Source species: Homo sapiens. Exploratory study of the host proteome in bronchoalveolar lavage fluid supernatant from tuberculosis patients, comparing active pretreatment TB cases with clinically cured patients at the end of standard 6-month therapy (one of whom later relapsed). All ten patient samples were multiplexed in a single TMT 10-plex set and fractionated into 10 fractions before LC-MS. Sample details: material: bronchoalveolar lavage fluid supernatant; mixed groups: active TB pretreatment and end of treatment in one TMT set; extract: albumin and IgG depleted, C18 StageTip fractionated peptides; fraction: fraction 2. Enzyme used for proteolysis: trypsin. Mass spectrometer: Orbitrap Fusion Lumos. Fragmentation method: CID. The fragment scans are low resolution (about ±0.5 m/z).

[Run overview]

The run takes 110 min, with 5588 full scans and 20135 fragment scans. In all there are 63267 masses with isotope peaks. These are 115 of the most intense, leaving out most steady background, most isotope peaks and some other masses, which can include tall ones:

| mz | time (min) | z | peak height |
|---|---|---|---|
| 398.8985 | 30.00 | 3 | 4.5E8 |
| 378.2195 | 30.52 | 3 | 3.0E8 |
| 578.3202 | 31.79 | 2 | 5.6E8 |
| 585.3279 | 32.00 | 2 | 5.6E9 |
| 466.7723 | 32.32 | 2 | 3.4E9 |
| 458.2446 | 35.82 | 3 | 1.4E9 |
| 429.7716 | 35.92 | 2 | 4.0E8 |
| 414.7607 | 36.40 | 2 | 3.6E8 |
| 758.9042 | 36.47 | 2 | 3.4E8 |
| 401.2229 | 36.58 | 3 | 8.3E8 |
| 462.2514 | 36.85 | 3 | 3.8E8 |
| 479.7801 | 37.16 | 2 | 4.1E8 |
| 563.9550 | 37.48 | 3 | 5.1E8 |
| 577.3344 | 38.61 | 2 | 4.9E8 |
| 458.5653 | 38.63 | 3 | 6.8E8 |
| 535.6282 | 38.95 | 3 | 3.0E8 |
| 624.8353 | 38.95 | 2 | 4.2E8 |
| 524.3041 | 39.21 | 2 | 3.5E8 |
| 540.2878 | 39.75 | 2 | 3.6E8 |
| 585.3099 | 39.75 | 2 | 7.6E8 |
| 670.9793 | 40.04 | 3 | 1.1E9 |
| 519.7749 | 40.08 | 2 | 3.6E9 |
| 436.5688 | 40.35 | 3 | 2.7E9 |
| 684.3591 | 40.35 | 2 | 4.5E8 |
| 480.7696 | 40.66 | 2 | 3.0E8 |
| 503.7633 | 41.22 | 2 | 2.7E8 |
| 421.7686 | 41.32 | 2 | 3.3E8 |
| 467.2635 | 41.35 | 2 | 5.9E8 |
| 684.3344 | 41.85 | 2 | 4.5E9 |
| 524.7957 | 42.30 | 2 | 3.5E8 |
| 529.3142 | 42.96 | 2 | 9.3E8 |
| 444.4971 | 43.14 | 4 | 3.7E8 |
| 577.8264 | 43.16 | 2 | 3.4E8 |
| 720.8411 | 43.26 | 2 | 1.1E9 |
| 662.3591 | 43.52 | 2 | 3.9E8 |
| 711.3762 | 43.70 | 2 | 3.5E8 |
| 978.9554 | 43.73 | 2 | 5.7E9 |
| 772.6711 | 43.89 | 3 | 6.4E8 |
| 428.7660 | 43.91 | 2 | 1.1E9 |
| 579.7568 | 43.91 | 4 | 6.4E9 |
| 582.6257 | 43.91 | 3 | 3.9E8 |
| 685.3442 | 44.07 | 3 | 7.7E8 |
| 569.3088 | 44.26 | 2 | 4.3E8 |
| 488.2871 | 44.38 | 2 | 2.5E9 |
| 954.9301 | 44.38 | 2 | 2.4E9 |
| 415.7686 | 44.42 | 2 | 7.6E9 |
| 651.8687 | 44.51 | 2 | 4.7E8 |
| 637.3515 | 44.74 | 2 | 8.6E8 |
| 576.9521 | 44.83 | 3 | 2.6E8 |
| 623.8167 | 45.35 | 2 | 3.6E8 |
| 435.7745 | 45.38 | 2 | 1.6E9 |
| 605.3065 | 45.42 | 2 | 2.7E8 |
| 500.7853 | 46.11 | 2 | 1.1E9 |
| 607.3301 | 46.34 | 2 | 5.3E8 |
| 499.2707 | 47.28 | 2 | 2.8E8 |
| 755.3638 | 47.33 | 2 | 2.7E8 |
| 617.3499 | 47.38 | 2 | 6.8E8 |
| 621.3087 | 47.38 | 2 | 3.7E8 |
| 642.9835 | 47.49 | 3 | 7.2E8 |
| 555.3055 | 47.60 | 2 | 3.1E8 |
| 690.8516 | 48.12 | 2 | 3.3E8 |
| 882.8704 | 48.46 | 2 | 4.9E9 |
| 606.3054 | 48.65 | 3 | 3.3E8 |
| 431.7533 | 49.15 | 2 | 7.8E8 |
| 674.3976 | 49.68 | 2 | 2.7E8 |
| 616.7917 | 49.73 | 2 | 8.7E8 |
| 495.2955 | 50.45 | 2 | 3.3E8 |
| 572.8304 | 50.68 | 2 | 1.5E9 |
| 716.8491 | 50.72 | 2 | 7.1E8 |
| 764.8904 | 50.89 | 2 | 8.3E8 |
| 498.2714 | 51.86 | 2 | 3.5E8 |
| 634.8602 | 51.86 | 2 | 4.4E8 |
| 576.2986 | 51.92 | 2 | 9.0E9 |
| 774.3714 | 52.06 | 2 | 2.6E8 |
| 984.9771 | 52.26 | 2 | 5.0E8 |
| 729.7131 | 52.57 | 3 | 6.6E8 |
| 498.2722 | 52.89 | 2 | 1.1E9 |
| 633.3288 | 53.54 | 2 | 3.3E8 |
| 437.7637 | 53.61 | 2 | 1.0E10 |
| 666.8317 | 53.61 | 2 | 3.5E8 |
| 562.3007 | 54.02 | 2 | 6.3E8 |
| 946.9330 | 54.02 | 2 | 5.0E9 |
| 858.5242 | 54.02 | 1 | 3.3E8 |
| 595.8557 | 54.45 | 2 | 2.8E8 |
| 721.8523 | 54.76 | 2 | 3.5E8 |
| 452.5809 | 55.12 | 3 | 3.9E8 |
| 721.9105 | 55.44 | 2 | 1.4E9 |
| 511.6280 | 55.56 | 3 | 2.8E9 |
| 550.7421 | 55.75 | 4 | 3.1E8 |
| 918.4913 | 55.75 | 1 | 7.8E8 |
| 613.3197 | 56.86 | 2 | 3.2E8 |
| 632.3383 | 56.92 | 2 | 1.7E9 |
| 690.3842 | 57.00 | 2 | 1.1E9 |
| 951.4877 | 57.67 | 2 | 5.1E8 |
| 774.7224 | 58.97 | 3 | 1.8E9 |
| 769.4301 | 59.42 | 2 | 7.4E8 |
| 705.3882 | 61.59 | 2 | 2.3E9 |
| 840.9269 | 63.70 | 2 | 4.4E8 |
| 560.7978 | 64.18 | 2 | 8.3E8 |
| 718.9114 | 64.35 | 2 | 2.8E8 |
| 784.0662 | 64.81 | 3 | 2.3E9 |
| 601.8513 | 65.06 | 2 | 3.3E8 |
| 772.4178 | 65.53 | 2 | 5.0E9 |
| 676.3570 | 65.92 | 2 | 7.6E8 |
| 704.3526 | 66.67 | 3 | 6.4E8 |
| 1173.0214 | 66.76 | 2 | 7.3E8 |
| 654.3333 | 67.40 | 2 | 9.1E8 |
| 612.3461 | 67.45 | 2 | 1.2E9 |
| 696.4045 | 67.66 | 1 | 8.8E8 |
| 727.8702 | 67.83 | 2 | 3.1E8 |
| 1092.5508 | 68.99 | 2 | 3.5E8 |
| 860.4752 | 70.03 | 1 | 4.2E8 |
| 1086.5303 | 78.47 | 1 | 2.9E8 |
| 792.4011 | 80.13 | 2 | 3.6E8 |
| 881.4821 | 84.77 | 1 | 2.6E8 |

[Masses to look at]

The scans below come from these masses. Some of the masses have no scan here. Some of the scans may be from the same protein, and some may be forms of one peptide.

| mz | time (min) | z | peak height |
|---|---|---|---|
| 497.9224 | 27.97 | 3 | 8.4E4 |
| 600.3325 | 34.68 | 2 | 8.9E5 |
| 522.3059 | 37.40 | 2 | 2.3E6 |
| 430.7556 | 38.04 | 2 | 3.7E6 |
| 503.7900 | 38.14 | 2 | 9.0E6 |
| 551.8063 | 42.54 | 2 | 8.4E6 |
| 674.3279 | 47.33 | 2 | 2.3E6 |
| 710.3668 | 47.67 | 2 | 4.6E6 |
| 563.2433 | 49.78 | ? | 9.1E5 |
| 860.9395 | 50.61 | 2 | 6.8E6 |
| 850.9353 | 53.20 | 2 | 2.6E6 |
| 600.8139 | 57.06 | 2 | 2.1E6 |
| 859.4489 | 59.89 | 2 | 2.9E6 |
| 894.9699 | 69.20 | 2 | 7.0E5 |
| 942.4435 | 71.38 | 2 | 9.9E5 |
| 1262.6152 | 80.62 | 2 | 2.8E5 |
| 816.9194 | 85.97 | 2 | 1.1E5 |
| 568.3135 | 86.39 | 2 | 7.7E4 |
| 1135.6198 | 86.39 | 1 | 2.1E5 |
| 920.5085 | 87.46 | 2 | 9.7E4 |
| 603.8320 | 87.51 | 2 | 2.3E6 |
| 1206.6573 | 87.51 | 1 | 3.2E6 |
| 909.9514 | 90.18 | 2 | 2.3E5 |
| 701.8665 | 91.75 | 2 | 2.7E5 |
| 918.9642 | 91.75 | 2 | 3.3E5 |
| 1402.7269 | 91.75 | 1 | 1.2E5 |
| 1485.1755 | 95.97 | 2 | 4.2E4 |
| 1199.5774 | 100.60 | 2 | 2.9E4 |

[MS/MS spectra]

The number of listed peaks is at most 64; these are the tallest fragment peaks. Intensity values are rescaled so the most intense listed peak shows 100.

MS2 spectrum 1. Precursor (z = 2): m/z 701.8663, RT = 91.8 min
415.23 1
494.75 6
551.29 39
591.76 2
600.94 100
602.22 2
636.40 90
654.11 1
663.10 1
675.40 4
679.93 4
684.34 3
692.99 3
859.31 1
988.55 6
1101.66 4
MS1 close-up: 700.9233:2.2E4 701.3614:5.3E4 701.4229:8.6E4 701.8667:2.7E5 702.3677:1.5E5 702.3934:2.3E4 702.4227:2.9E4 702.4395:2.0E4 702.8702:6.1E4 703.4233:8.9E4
Best match: [TMT6plex]-NEEDAAELVAL - good, 90%
From: Ubiquitin-like modifier-activating enzyme 1 (UBA1, P22314)
Annotation:
415.23,y4
602.22,b3
692.99,parent-18(2+)
859.31,b6
988.55,b7
1101.66,b8

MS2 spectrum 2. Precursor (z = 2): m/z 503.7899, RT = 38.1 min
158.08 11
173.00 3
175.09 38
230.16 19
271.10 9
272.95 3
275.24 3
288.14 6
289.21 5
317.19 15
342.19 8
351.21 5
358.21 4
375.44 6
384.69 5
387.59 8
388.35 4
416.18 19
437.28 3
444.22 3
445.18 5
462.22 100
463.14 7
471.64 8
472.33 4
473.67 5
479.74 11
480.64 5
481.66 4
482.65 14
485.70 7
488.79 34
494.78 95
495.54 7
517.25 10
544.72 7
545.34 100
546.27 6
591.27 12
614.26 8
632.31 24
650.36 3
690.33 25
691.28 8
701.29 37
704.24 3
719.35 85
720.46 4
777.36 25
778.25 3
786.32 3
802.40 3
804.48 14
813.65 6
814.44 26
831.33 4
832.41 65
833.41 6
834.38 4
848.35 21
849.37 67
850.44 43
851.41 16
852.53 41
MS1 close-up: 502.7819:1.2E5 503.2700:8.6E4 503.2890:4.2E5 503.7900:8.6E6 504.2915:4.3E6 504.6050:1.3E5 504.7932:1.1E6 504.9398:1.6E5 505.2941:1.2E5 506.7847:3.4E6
Best match: [TMT6plex]-SVESSLR - firm, 99%
From: Calcium and integrin-binding protein 1 (CIB1, Q99828)
Annotation:
158.08,y1-17
175.09,y1
271.10,y2-17
288.14,y2
317.19,b1
358.21,y3-17
416.18,b2
444.22,y4-18
445.18,y4-17
462.22,y4
463.14,y4 M+1
494.78,parent-18(2+)
517.25,a3
545.34,b3
546.27,b3 M+1
591.27,y5
614.26,b4-18
632.31,b4
690.33,y6
691.28,y6 M+1
701.29,b5-18
719.35,b5
720.46,b5 M+1
804.48,a6
814.44,b6-18
832.41,b6
833.41,b6 M+1

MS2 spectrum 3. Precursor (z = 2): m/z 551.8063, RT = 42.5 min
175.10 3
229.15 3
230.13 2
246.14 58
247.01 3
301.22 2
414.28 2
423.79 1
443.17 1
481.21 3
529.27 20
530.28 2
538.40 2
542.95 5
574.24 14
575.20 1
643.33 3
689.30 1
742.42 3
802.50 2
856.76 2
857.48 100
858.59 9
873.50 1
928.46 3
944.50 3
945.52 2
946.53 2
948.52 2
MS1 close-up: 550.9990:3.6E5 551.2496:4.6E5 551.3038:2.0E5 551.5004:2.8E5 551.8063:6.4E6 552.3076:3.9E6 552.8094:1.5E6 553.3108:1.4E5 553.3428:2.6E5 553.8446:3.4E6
Best match: [TMT6plex]-ALDNVDAR - firm, 99%
From: Ubiquitin-like modifier-activating enzyme 1 (UBA1, P22314)
Annotation:
175.10,y1
229.15,y2-17
246.14,y2
301.22,b1
414.28,b2
443.17,y4-17
529.27,b3
530.28,b3 M+1
542.95,parent-18(2+)
574.24,y5
575.20,y5 M+1
643.33,b4
742.42,b5
802.50,y7
857.48,b6
858.59,b6 M+1
928.46,b7

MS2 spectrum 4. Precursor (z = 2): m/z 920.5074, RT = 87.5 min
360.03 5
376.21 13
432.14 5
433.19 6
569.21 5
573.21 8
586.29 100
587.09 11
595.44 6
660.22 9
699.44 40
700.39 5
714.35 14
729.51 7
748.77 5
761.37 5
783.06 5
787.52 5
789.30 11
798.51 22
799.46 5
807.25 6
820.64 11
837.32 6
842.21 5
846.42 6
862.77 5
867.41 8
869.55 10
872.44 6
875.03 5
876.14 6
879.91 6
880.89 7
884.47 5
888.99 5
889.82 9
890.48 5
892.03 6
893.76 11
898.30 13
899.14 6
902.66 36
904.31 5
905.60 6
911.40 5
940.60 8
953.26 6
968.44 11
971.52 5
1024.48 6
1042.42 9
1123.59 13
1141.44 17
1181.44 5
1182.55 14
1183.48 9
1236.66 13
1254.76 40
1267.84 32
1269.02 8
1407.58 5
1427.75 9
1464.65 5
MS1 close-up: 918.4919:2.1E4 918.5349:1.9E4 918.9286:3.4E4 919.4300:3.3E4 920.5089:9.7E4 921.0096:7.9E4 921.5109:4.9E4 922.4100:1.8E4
Best match: ELGIC[Carbamidomethyl]PDDAAVIPIK[TMT6plex] - firm, 99%
From: Prolactin-inducible protein (PIP, P12273)
Annotation:
376.21,y1
573.21,b5
586.29,y3
699.44,y4
700.39,y4 M+1
714.35,y11(2+)
798.51,y5
869.55,y6
940.60,y7
953.26,b9-18
1024.48,b10-18
1042.42,b10
1123.59,b11-18
1141.44,b11
1236.66,b12-18
1267.84,y10
1269.02,y10 M+1
1427.75,y11
1464.65,b14

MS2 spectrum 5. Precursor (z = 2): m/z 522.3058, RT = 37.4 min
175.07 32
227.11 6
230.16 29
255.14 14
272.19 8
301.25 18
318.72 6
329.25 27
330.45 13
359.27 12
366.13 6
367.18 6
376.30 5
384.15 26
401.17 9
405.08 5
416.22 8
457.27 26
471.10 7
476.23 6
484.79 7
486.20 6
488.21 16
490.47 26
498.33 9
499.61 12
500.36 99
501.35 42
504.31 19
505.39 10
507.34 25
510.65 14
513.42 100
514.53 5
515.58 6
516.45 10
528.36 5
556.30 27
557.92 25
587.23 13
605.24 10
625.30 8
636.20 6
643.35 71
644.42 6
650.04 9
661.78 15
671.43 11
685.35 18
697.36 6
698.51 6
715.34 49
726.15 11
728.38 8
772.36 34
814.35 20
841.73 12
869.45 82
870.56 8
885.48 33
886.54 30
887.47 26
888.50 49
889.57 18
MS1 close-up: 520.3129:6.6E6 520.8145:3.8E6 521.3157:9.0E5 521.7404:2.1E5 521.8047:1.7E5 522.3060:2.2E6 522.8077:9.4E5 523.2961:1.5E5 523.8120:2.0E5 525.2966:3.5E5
Best match: [TMT6plex]-VQVSPER - fair, 70%
From: Basement membrane-specific heparan sulfate proteoglycan core protein (HSPG2, P98160), if the peptide is right
Annotation:
175.07,y1
301.25,a1
329.25,b1
384.15,y3-17
401.17,y3
457.27,b2
471.10,y4-17
488.21,y4
513.42,parent-18(2+)
528.36,a3
556.30,b3
587.23,y5
625.30,b4-18
643.35,b4
644.42,b4 M+1
697.36,y6-18
715.34,y6
869.45,b6
870.56,b6 M+1

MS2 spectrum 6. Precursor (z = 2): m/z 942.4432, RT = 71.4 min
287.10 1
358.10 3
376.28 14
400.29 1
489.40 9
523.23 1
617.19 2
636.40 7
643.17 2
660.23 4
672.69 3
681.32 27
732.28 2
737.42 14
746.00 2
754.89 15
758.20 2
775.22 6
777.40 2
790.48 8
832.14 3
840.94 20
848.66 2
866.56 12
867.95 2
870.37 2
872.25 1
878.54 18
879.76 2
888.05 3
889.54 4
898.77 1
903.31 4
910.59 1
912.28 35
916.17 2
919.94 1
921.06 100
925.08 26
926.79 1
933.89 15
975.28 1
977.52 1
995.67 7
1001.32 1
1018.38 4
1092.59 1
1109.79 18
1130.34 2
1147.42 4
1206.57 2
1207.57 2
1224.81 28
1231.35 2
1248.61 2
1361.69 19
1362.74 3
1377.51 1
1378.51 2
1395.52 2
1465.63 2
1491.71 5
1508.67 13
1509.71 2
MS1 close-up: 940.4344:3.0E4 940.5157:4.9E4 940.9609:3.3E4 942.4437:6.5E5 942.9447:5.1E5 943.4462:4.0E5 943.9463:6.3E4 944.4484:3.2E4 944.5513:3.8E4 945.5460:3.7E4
Best match: unidentified

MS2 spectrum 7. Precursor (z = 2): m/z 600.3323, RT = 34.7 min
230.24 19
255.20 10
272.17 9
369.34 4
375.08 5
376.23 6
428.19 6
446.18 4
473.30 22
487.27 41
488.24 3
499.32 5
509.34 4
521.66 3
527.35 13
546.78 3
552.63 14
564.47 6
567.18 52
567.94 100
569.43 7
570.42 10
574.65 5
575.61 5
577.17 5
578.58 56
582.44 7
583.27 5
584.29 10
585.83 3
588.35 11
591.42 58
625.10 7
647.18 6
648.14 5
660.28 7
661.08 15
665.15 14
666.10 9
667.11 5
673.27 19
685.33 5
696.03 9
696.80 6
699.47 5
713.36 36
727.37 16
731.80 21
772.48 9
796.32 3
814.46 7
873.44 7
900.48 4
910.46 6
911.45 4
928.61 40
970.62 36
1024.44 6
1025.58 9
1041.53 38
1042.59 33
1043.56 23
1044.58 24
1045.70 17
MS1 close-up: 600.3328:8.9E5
Best match: [TMT6plex]-PTVGETNPR - firm, 99%
From: Inter-alpha-trypsin inhibitor heavy chain H4 (ITIH4, Q14624)
Annotation:
255.20,y2-17
272.17,y2
369.34,y3-17
428.19,b2
487.27,y4
488.24,y4 M+1
499.32,a3
509.34,b3-18
527.35,b3
584.29,b4
591.42,parent-18(2+)
673.27,y6
713.36,b5
772.48,y7
796.32,b6-18
814.46,b6
873.44,y8
900.48,a7
910.46,b7-18
928.61,b7
1025.58,b8

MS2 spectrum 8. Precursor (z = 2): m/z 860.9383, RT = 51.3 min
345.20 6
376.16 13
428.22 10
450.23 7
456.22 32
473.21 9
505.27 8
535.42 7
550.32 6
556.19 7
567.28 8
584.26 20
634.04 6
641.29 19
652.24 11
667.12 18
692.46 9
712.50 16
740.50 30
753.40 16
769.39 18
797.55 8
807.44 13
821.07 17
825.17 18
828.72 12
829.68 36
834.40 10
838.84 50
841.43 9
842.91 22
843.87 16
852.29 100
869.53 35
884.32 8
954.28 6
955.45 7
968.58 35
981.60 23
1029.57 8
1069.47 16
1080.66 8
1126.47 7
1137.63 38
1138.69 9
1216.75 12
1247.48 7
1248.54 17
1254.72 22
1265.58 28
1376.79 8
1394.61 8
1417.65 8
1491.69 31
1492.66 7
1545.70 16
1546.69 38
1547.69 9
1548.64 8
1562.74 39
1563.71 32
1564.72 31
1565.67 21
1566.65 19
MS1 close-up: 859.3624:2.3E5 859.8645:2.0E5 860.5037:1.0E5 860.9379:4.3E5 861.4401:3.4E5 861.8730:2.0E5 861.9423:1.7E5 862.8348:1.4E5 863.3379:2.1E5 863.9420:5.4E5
Best match: [TMT6plex]-PEQGVEVTGQYER - firm, 99%
From: Inter-alpha-trypsin inhibitor heavy chain H4 (ITIH4, Q14624)
Annotation:
428.22,a2
450.23,y3-17
456.22,b2
556.19,a3
567.28,b3-17
584.26,b3
641.29,b4
652.24,y5
712.50,a5
740.50,b5
753.40,y6
834.40,y7-18
841.43,a6
869.53,b6
968.58,b7
981.60,y8
1069.47,b8
1080.66,y9
1126.47,b9
1137.63,y10
1138.69,y10 M+1
1247.48,y11-18
1248.54,y11-17
1254.72,b10
1265.58,y11
1394.61,y12
1417.65,b11
1546.69,b12
1547.69,b12 M+1

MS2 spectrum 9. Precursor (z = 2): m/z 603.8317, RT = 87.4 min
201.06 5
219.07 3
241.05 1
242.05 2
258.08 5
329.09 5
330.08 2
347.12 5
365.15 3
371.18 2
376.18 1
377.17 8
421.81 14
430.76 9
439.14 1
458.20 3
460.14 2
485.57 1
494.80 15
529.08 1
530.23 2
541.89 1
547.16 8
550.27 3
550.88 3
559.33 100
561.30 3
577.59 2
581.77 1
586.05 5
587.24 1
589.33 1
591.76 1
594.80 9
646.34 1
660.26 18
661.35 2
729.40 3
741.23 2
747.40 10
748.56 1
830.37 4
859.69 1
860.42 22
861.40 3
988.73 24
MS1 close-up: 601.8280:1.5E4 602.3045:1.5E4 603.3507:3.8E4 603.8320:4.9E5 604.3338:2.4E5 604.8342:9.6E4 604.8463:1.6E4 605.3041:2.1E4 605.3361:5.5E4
Best match: [TMT6plex]-FPSVSLQEA - firm, 99%
From: Proline-rich protein 4 (PRR4, Q16378)
Annotation:
201.06,y2-18
219.07,y2
329.09,y3-18
347.12,y3
377.17,b1
547.16,y5
561.30,b3
594.80,parent-18(2+)
660.26,b4
661.35,b4 M+1
729.40,b5-18
747.40,b5
748.56,b5 M+1
830.37,y8
860.42,b6
861.40,b6 M+1

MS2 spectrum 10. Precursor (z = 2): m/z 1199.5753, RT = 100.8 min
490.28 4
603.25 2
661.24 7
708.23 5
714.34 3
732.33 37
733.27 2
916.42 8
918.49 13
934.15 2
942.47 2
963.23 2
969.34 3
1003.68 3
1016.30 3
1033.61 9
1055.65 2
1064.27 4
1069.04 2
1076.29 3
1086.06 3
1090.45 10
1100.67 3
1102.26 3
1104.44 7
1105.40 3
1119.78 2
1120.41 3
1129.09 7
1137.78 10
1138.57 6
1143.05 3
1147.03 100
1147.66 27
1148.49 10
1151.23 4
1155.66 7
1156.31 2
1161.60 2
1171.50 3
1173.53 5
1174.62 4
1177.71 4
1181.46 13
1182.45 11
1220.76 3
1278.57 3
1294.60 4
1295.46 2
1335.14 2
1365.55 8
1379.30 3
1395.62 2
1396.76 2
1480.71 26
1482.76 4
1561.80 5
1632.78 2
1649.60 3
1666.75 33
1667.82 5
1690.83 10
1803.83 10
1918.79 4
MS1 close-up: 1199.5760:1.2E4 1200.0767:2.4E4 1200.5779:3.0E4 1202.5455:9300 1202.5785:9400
Best match: [TMT6plex]-QDSTAPSSTSSSDPILDFNIS - firm, 98%
From: Na(+)/H(+) exchange regulatory cofactor NHE-RF1 (NHERF1, O14745)
Annotation:
661.24,b4
708.23,y6
714.34,b5-18
732.33,b5
733.27,b5 M+1
916.42,b7
918.49,y8
1033.61,y9
1104.44,b9
1105.40,b9 M+1
1120.41,y10
1173.53,b10-18
1278.57,b11
1294.60,y12
1295.46,y12 M+1
1365.55,b12
1395.62,y13
1396.76,y13 M+1
1480.71,b13
1482.76,y14
1666.75,y16
1667.82,y16 M+1
1690.83,b15
1803.83,b16
1918.79,b17

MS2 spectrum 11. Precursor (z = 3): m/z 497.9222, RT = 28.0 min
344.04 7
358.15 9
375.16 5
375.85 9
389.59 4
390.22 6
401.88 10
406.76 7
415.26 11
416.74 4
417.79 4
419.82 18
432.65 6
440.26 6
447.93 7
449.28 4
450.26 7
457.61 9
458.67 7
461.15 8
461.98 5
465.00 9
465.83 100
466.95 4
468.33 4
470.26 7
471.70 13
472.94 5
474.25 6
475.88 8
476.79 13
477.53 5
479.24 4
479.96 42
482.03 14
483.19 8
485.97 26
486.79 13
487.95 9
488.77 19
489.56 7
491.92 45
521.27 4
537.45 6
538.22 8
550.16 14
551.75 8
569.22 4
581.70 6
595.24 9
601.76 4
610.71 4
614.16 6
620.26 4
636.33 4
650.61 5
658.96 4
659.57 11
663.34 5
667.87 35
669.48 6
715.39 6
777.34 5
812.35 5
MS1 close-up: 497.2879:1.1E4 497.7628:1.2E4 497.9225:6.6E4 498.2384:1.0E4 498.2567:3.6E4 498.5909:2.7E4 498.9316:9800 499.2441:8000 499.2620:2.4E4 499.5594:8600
Best match: [TMT6plex]-REAENLC[Carbamidomethyl]SQR - firm, 98%
From: Meckelin (TMEM67, Q5HYA8)
Annotation:
358.15,b4(2+) or a1
390.22,y3
415.26,b5(2+)
471.70,b6(2+)
491.92,parent-18(3+)
550.16,y4
595.24,b8(2+)
659.57,b9(2+)
663.34,y5
715.39,b4
777.34,y6

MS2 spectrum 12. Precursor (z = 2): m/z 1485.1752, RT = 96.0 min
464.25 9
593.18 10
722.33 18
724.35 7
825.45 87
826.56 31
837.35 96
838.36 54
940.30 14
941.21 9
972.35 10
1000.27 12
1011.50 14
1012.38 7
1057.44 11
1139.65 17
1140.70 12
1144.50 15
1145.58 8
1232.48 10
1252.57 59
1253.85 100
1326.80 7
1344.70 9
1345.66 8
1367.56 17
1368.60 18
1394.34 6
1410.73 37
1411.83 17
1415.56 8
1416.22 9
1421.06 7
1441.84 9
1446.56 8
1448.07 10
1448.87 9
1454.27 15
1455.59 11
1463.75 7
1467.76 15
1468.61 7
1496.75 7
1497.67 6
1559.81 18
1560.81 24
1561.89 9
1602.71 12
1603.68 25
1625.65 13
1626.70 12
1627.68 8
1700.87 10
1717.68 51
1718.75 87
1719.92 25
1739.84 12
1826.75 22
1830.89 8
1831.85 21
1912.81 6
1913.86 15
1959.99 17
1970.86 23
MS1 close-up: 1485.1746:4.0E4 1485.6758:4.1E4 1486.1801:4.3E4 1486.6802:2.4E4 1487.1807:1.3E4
Best match: [TMT6plex]-AYEEDYGSSLEEDIQADTSGYLER - firm, 99%
From: Annexin A8 (ANXA8, P13928) (or a close relative)
Annotation:
464.25,b2
593.18,b3
722.33,b4
724.35,y6
825.45,y7
826.56,y7 M+1
837.35,b5
838.36,b5 M+1
940.30,y8
941.21,y8 M+1
972.35,a6
1011.50,y9
1012.38,y9 M+1
1057.44,b7
1139.65,y10
1140.70,y10 M+1
1144.50,b8
1145.58,b8 M+1
1252.57,y11
1253.85,y22(2+)
1344.70,b10
1345.66,b10 M+1
1367.56,y12
1455.59,b11-18
1496.75,y13
1497.67,y13 M+1
1602.71,b12
1625.65,y14
1626.70,y14 M+1
1717.68,b13
1830.89,b14
1912.81,y17

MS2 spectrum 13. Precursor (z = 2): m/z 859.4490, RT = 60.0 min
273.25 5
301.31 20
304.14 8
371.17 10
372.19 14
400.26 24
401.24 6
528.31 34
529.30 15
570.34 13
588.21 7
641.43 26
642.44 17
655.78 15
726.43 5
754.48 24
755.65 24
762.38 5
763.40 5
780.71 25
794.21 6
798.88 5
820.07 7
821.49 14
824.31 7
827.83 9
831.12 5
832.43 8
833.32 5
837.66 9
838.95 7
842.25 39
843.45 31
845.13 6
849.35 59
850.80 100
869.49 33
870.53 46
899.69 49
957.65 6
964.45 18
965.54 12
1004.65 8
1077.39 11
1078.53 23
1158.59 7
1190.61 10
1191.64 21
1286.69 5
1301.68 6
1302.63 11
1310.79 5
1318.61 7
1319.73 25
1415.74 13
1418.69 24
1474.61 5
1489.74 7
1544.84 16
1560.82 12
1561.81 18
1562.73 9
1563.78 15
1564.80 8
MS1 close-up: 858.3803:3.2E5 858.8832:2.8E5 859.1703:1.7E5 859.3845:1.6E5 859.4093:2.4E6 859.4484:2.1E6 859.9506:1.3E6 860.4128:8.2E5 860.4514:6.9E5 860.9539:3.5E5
Best match: [TMT6plex]-AVQLLDSSNQEER - firm, 99%
From: Inter-alpha-trypsin inhibitor heavy chain H4 (ITIH4, Q14624)
Annotation:
273.25,a1
301.31,b1
304.14,y2
372.19,a2
400.26,b2
401.24,b2 M+1
528.31,b3
529.30,b3 M+1
641.43,b4
726.43,a5
754.48,b5
762.38,y6
849.35,y7
850.80,parent-18(2+)
869.49,b6
964.45,y8
965.54,y8 M+1
1077.39,y9
1190.61,y10
1301.68,y11-17
1318.61,y11

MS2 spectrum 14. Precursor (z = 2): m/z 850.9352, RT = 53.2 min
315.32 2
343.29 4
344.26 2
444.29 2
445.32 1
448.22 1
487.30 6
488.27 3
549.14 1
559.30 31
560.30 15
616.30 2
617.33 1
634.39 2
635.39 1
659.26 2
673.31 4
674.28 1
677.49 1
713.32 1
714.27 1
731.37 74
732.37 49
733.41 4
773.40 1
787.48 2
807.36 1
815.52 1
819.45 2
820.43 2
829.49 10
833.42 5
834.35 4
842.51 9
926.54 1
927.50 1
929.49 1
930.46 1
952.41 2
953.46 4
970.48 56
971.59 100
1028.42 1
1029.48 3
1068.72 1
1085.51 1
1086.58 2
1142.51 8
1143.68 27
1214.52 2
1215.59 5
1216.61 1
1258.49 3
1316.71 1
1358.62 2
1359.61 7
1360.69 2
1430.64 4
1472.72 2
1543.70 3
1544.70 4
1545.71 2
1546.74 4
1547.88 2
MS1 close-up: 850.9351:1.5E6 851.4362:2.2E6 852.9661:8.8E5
Compared with scan 7, this peptide measures about 501.21 Da heavier. Shared peaks include that scan's y4 and y6. Moved by the same mass: scan 7's b2 to 929.49 (b7 here).
Best match: [TMT6plex]-LTDGDPTVGETNPR - firm, 99%
From: Inter-alpha-trypsin inhibitor heavy chain H4 (ITIH4, Q14624)
Annotation:
343.29,b1
444.29,b2
487.30,y4
559.30,b3
560.30,b3 M+1
673.31,y6
674.28,y6 M+1
731.37,b5
929.49,b7
953.46,y9-17
970.48,y9
1142.51,y11

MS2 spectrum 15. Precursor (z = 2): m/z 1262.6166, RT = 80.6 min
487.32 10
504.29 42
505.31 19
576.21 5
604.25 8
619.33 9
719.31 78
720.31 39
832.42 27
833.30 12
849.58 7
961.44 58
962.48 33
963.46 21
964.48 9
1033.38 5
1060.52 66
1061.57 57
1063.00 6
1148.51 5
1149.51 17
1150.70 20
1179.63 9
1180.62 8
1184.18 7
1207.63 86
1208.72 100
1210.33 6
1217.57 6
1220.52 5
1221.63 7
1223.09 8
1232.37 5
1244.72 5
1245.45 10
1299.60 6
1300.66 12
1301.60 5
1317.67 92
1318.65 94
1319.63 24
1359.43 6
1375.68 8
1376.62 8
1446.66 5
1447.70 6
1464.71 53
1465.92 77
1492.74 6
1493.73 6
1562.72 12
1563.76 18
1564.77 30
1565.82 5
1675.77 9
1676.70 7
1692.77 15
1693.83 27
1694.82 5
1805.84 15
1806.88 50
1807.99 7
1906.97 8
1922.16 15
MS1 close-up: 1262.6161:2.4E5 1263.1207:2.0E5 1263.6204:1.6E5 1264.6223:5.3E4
Best match: [TMT6plex]-DC[Carbamidomethyl]VDIEVFPAGENTEDQK[TMT6plex] - firm, 99%
From: Leucine-rich repeat flightless-interacting protein 1 (LRRFIP1, Q32MZ4)
Annotation:
487.32,y2-17 or b2-18
504.29,y2
576.21,a3
604.25,b3
619.33,y3
719.31,b4
720.31,b4 M+1
832.42,b5
833.30,b5 M+1
849.58,y5
961.44,b6
962.48,b6 M+1
963.46,y6
964.48,y6 M+1
1060.52,b7
1149.51,y8
1179.63,a8
1207.63,b8
1220.52,y9
1299.60,y10-18
1300.66,y10-17
1301.60,y10-17 M+1
1317.67,y10
1318.65,y10 M+1
1375.68,b10
1446.66,y11-18
1447.70,y11-17
1464.71,y11
1563.76,y12
1675.77,b13
1676.70,b13 M+1
1692.77,y13
1805.84,y14

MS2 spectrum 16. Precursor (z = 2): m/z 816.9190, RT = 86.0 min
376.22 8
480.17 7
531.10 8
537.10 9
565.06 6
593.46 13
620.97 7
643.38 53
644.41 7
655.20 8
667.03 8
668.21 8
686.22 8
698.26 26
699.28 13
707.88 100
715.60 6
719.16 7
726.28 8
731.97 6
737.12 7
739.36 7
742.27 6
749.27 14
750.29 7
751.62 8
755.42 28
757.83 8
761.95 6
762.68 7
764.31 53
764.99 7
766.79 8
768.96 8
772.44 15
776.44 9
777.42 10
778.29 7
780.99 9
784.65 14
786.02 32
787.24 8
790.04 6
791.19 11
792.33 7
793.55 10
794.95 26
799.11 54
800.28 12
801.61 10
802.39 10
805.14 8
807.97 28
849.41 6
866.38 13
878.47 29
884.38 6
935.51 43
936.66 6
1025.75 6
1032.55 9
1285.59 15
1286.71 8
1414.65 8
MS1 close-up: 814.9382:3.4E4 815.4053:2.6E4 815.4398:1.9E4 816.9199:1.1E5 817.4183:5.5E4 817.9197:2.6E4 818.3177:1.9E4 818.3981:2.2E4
Best match: [TMT6plex]-LDYQEGPPGVEIS - firm, 99%
From: Inter-alpha-trypsin inhibitor heavy chain H4 (ITIH4, Q14624)
Annotation:
593.46,a3
698.26,y7
699.28,y7 M+1
749.27,b4
750.29,b4 M+1
755.42,y8
807.97,parent-18(2+)
866.38,y9-18
878.47,b5
884.38,y9
935.51,b6
936.66,b6 M+1
1032.55,b7
1285.59,b10
1286.71,b10 M+1
1414.65,b11

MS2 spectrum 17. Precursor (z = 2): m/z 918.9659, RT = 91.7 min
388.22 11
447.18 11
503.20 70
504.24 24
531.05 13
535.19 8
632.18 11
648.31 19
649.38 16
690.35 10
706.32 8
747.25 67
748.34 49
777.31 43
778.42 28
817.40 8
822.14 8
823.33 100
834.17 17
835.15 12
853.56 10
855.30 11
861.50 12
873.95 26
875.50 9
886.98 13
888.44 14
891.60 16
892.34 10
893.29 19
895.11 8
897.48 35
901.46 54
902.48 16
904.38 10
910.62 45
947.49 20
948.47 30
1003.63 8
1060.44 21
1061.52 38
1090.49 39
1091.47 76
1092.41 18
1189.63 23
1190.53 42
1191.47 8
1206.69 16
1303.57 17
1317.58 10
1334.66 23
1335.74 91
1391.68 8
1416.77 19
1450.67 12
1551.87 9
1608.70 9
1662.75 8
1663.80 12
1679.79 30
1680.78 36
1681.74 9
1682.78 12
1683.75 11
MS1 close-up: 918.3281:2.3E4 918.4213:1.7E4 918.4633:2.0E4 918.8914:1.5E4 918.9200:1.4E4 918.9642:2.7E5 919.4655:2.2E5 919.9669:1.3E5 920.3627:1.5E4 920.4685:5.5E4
Best match: [TMT6plex]-GTDEDSLIEIIC[Carbamidomethyl]SR - firm, 99%
From: Annexin A2 (ANXA2, P07355) (or a close relative)
Annotation:
388.22,b2
503.20,b3
504.24,b3 M+1
535.19,y4
632.18,b4
648.31,y5
747.25,b5
777.31,y6
778.42,y6 M+1
817.40,b6-17
834.17,b6
835.15,b6 M+1
947.49,b7
1003.63,y8
1060.44,b8
1090.49,y9
1189.63,b9
1317.58,y11-17
1334.66,y11
1662.75,b13

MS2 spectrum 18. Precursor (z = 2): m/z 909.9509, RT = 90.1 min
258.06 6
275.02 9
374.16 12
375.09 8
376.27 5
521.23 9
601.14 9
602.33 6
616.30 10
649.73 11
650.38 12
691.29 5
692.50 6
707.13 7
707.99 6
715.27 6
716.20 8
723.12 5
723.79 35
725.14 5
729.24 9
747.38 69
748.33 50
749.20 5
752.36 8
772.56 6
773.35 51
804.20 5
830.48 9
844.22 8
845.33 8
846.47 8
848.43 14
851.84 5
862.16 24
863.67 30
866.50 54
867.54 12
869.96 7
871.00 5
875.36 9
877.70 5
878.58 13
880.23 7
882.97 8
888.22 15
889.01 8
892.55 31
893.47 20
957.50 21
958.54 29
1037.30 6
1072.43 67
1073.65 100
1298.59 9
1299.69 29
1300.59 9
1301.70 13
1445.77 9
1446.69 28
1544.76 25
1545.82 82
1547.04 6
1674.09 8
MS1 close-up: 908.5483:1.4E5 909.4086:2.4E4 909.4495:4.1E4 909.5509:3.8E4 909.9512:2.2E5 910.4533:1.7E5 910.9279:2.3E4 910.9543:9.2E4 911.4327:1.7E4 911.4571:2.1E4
Best match: [TMT6plex]-LQDEELDPEFVQQ - firm, 99%
From: Guanylate-binding protein 1 (GBP1, P32455) (or a close relative)
Annotation:
258.06,y2-17
275.02,y2
374.16,y3
521.23,y4
650.38,y5
715.27,b4
747.38,y6
957.50,b6
958.54,y8-17
1072.43,b7
1298.59,b9
1445.77,b10
1544.76,b11

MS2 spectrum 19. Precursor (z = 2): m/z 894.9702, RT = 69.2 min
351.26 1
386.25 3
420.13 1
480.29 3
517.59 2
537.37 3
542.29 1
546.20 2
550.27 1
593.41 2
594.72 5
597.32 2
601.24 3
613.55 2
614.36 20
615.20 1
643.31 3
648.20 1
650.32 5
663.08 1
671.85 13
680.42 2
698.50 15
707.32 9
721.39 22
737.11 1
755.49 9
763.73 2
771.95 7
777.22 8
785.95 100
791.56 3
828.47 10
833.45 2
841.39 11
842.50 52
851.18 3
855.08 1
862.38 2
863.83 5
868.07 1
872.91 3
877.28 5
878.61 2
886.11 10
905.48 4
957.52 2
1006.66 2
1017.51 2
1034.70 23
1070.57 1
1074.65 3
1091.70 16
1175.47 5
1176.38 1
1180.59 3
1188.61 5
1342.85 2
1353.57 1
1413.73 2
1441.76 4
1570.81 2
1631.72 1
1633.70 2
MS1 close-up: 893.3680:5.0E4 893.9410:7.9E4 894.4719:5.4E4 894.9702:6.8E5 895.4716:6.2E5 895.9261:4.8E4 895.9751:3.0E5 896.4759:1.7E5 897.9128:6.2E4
Relative to scan 16, the neutral mass is about 156.10 Da heavier. Recurring here: that scan's y7 and y8. Shifted by that mass: that scan's b4 to 905.48 (b5 here), b5 to 1034.70 (b6 here), b6 to 1091.70 (b7 here), b7 to 1188.61 (b8 here), b10 to 1441.76 (b11 here).
Best match: [TMT6plex]-RLDYQEGPPGVEIS - firm, 99%
From: Inter-alpha-trypsin inhibitor heavy chain H4 (ITIH4, Q14624)
Annotation:
386.25,b1
597.32,b3-17
601.24,y6
614.36,b3
615.20,b3 M+1
643.31,b9(2+)
671.85,b10(2+)
698.50,y7
721.39,b11(2+)
755.49,y8
785.95,b12(2+)
842.50,b13(2+)
886.11,parent-18(2+)
905.48,b5
1006.66,a6
1017.51,b6-17
1034.70,b6
1074.65,b7-17
1091.70,b7
1175.47,y11
1176.38,y11 M+1
1188.61,b8
1342.85,b10
1441.76,b11
1570.81,b12

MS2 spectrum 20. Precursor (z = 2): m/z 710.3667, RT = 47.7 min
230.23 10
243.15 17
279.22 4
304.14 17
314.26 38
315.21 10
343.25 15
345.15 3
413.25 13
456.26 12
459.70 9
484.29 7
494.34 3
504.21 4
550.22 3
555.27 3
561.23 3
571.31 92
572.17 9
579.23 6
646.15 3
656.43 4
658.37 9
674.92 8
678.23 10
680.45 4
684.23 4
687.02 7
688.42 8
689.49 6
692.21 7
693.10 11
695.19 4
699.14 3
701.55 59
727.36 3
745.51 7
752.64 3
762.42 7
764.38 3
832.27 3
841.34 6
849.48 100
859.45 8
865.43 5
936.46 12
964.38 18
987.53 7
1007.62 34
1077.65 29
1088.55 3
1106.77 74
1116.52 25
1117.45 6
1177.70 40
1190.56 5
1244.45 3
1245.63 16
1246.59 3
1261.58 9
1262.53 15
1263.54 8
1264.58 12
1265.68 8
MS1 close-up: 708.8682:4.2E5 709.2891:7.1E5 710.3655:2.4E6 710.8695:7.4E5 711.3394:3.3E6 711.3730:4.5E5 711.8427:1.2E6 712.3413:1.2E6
Relative to scan 13, this peptide measures about 298.16 Da lighter. Shared peaks include that scan's y2, y6, y7, y8 and y9. Shifted by that mass: that scan's b4 to 343.25 (b1 here), b5 to 456.26 (b2 here), b6 to 571.31 (b3 here).
Best match: [TMT6plex]-LLDSSNQEER - firm, 99%
From: Inter-alpha-trypsin inhibitor heavy chain H4 (ITIH4, Q14624)
Annotation:
304.14,y2
343.25,b1
456.26,b2
561.23,y4
571.31,b3
572.17,b3 M+1
658.37,b4
701.55,parent-18(2+)
727.36,b5-18
745.51,b5
762.42,y6
832.27,y7-17
849.48,y7
859.45,b6
964.38,y8
987.53,b7
1077.65,y9
1088.55,a8
1116.52,b8
1117.45,b8 M+1
1245.63,b9
1246.59,b9 M+1

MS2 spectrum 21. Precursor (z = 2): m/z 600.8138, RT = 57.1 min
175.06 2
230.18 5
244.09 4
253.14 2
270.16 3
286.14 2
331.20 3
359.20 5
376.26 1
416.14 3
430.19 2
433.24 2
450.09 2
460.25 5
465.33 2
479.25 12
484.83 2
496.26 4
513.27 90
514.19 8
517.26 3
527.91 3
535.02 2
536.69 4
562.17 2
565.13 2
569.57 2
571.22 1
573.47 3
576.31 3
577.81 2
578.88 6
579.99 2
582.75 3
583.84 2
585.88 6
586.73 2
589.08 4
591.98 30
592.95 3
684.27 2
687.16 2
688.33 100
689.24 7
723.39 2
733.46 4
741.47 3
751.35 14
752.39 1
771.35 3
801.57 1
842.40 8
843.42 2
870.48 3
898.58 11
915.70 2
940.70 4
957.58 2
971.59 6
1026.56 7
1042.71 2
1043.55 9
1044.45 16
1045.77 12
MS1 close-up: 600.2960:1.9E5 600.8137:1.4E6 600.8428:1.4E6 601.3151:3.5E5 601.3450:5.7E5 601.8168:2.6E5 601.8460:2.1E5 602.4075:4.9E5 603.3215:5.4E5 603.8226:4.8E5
Best match: [TMT6plex]-EASSFFQR - firm, 99%
From: Proline-rich protein 4 (PRR4, Q16378)
Annotation:
175.06,y1
331.20,a1
359.20,b1
517.26,b3
576.31,a4
591.98,parent-18(2+)
723.39,a5
733.46,b5-18
751.35,b5
752.39,b5 M+1
771.35,y6
842.40,y7
843.42,y7 M+1
870.48,a6
898.58,b6
1026.56,b7

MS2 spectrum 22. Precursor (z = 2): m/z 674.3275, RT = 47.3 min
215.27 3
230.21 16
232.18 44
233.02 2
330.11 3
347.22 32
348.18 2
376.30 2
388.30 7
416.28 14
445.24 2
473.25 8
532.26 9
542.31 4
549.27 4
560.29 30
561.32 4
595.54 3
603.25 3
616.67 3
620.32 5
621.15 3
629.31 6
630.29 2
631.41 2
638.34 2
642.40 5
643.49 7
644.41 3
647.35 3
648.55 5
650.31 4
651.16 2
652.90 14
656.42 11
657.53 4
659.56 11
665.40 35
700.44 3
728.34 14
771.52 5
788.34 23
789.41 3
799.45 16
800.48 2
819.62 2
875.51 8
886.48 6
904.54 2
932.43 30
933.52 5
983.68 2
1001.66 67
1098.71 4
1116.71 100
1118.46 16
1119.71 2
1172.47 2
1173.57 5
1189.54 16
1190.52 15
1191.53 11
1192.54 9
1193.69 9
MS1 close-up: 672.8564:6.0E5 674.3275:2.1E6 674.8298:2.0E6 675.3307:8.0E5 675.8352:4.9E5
Best match: [TMT6plex]-WGSPAASDDGR - firm, 99%
From: Inter-alpha-trypsin inhibitor heavy chain H4 (ITIH4, Q14624)
Annotation:
232.18,y2
330.11,y3-17
347.22,y3
388.30,a1
416.28,b1
473.25,b2
532.26,a3 or y5-17
542.31,b3-18
549.27,y5
560.29,b3
561.32,b3 M+1
603.25,y6-17
620.32,y6
629.31,a4
665.40,parent-18(2+)
700.44,a5
728.34,b5
788.34,y8
789.41,y8 M+1
799.45,b6
800.48,b6 M+1
875.51,y9
886.48,b7
932.43,y10
933.52,y10 M+1
1001.66,b8
1116.71,b9
1173.57,b10

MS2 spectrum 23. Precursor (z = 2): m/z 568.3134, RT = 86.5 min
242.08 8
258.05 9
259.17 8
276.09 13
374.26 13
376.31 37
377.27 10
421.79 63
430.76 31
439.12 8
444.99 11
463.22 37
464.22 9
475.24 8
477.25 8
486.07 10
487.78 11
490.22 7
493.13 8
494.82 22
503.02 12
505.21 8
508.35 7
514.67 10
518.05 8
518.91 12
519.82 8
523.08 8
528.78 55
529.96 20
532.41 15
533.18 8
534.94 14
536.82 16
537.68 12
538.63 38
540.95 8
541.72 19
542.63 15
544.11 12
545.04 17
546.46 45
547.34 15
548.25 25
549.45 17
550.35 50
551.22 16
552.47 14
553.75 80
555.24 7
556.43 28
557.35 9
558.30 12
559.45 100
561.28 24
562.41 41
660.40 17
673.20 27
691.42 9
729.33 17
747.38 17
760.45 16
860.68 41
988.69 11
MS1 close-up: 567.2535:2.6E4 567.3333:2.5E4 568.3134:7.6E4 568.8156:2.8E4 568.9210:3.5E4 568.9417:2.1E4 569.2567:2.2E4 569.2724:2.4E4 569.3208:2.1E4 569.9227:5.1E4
Compared with scan 9, this peptide measures about 71.04 Da lighter. Recurring here: scan 9's b3, b4, b5 and b6. Moved by the same mass: scan 9's y3 to 276.09 (y2 here).
Best match: [TMT6plex]-FPSVSLQE - firm, 99%
From: Proline-rich protein 4 (PRR4, Q16378)
Annotation:
258.05,y2-18
276.09,y2
558.30,y5-17
559.45,parent-18(2+)
561.28,b3
660.40,b4
729.33,b5-18
747.38,b5
860.68,b6
988.69,b7

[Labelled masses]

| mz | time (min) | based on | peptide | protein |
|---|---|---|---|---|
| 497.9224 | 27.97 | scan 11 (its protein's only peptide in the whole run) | [TMT6plex]-REAENLC[Carbamidomethyl]SQR | TMEM67 (rests on one peptide) |
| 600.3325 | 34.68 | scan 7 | [TMT6plex]-PTVGETNPR | ITIH4 |
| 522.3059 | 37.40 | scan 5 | [TMT6plex]-VQVSPER (uncertain) | HSPG2, if the peptide is right |
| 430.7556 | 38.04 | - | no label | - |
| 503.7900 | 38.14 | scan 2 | [TMT6plex]-SVESSLR | CIB1 |
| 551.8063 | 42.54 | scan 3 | [TMT6plex]-ALDNVDAR | UBA1 |
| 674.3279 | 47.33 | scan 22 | [TMT6plex]-WGSPAASDDGR | ITIH4 |
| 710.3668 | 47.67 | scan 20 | [TMT6plex]-LLDSSNQEER | ITIH4 |
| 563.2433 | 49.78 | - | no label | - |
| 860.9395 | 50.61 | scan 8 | [TMT6plex]-PEQGVEVTGQYER | ITIH4 |
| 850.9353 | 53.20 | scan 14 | [TMT6plex]-LTDGDPTVGETNPR | ITIH4 |
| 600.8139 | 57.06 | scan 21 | [TMT6plex]-EASSFFQR | PRR4 |
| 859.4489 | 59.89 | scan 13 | [TMT6plex]-AVQLLDSSNQEER | ITIH4 |
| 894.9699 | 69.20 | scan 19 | [TMT6plex]-RLDYQEGPPGVEIS | ITIH4 |
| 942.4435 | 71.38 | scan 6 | no label | - |
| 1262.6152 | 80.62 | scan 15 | [TMT6plex]-DC[Carbamidomethyl]VDIEVFPAGENTEDQK[TMT6plex] | LRRFIP1 |
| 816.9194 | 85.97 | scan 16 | [TMT6plex]-LDYQEGPPGVEIS | ITIH4 |
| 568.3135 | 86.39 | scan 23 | [TMT6plex]-FPSVSLQE | PRR4 |
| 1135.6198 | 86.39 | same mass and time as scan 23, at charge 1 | [TMT6plex]-FPSVSLQE | PRR4 |
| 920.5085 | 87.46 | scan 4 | ELGIC[Carbamidomethyl]PDDAAVIPIK[TMT6plex] | PIP |
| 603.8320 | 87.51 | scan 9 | [TMT6plex]-FPSVSLQEA | PRR4 |
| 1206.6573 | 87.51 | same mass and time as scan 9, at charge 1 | [TMT6plex]-FPSVSLQEA | PRR4 |
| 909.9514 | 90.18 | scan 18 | [TMT6plex]-LQDEELDPEFVQQ | GBP1 (or a close relative) |
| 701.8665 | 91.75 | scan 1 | [TMT6plex]-NEEDAAELVAL | UBA1 |
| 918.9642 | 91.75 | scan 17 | [TMT6plex]-GTDEDSLIEIIC[Carbamidomethyl]SR | ANXA2 (or a close relative) |
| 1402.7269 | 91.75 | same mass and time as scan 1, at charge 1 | [TMT6plex]-NEEDAAELVAL | UBA1 |
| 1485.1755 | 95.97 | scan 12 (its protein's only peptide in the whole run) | [TMT6plex]-AYEEDYGSSLEEDIQADTSGYLER | ANXA8 (or a close relative) (rests on one peptide) |
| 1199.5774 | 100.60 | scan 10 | [TMT6plex]-QDSTAPSSTSSSDPILDFNIS | NHERF1 |

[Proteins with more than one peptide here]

- Scans 1 and 3: 2 peptides of Ubiquitin-like modifier-activating enzyme 1 (UBA1, P22314). These scans cover residues 351-361 and 574-581 of its 1058 residues.
- Scans 7, 8, 13, 14, 16, 19, 20 and 22: 8 peptides of Inter-alpha-trypsin inhibitor heavy chain H4 (ITIH4, Q14624). These scans cover residues 359-371, 383-396, 763-775, 884-894 and 911-924 of its 930 residues.
- Scans 9, 21 and 23: 3 peptides of Proline-rich protein 4 (PRR4, Q16378). These scans cover residues 107-121 of its 134 residues.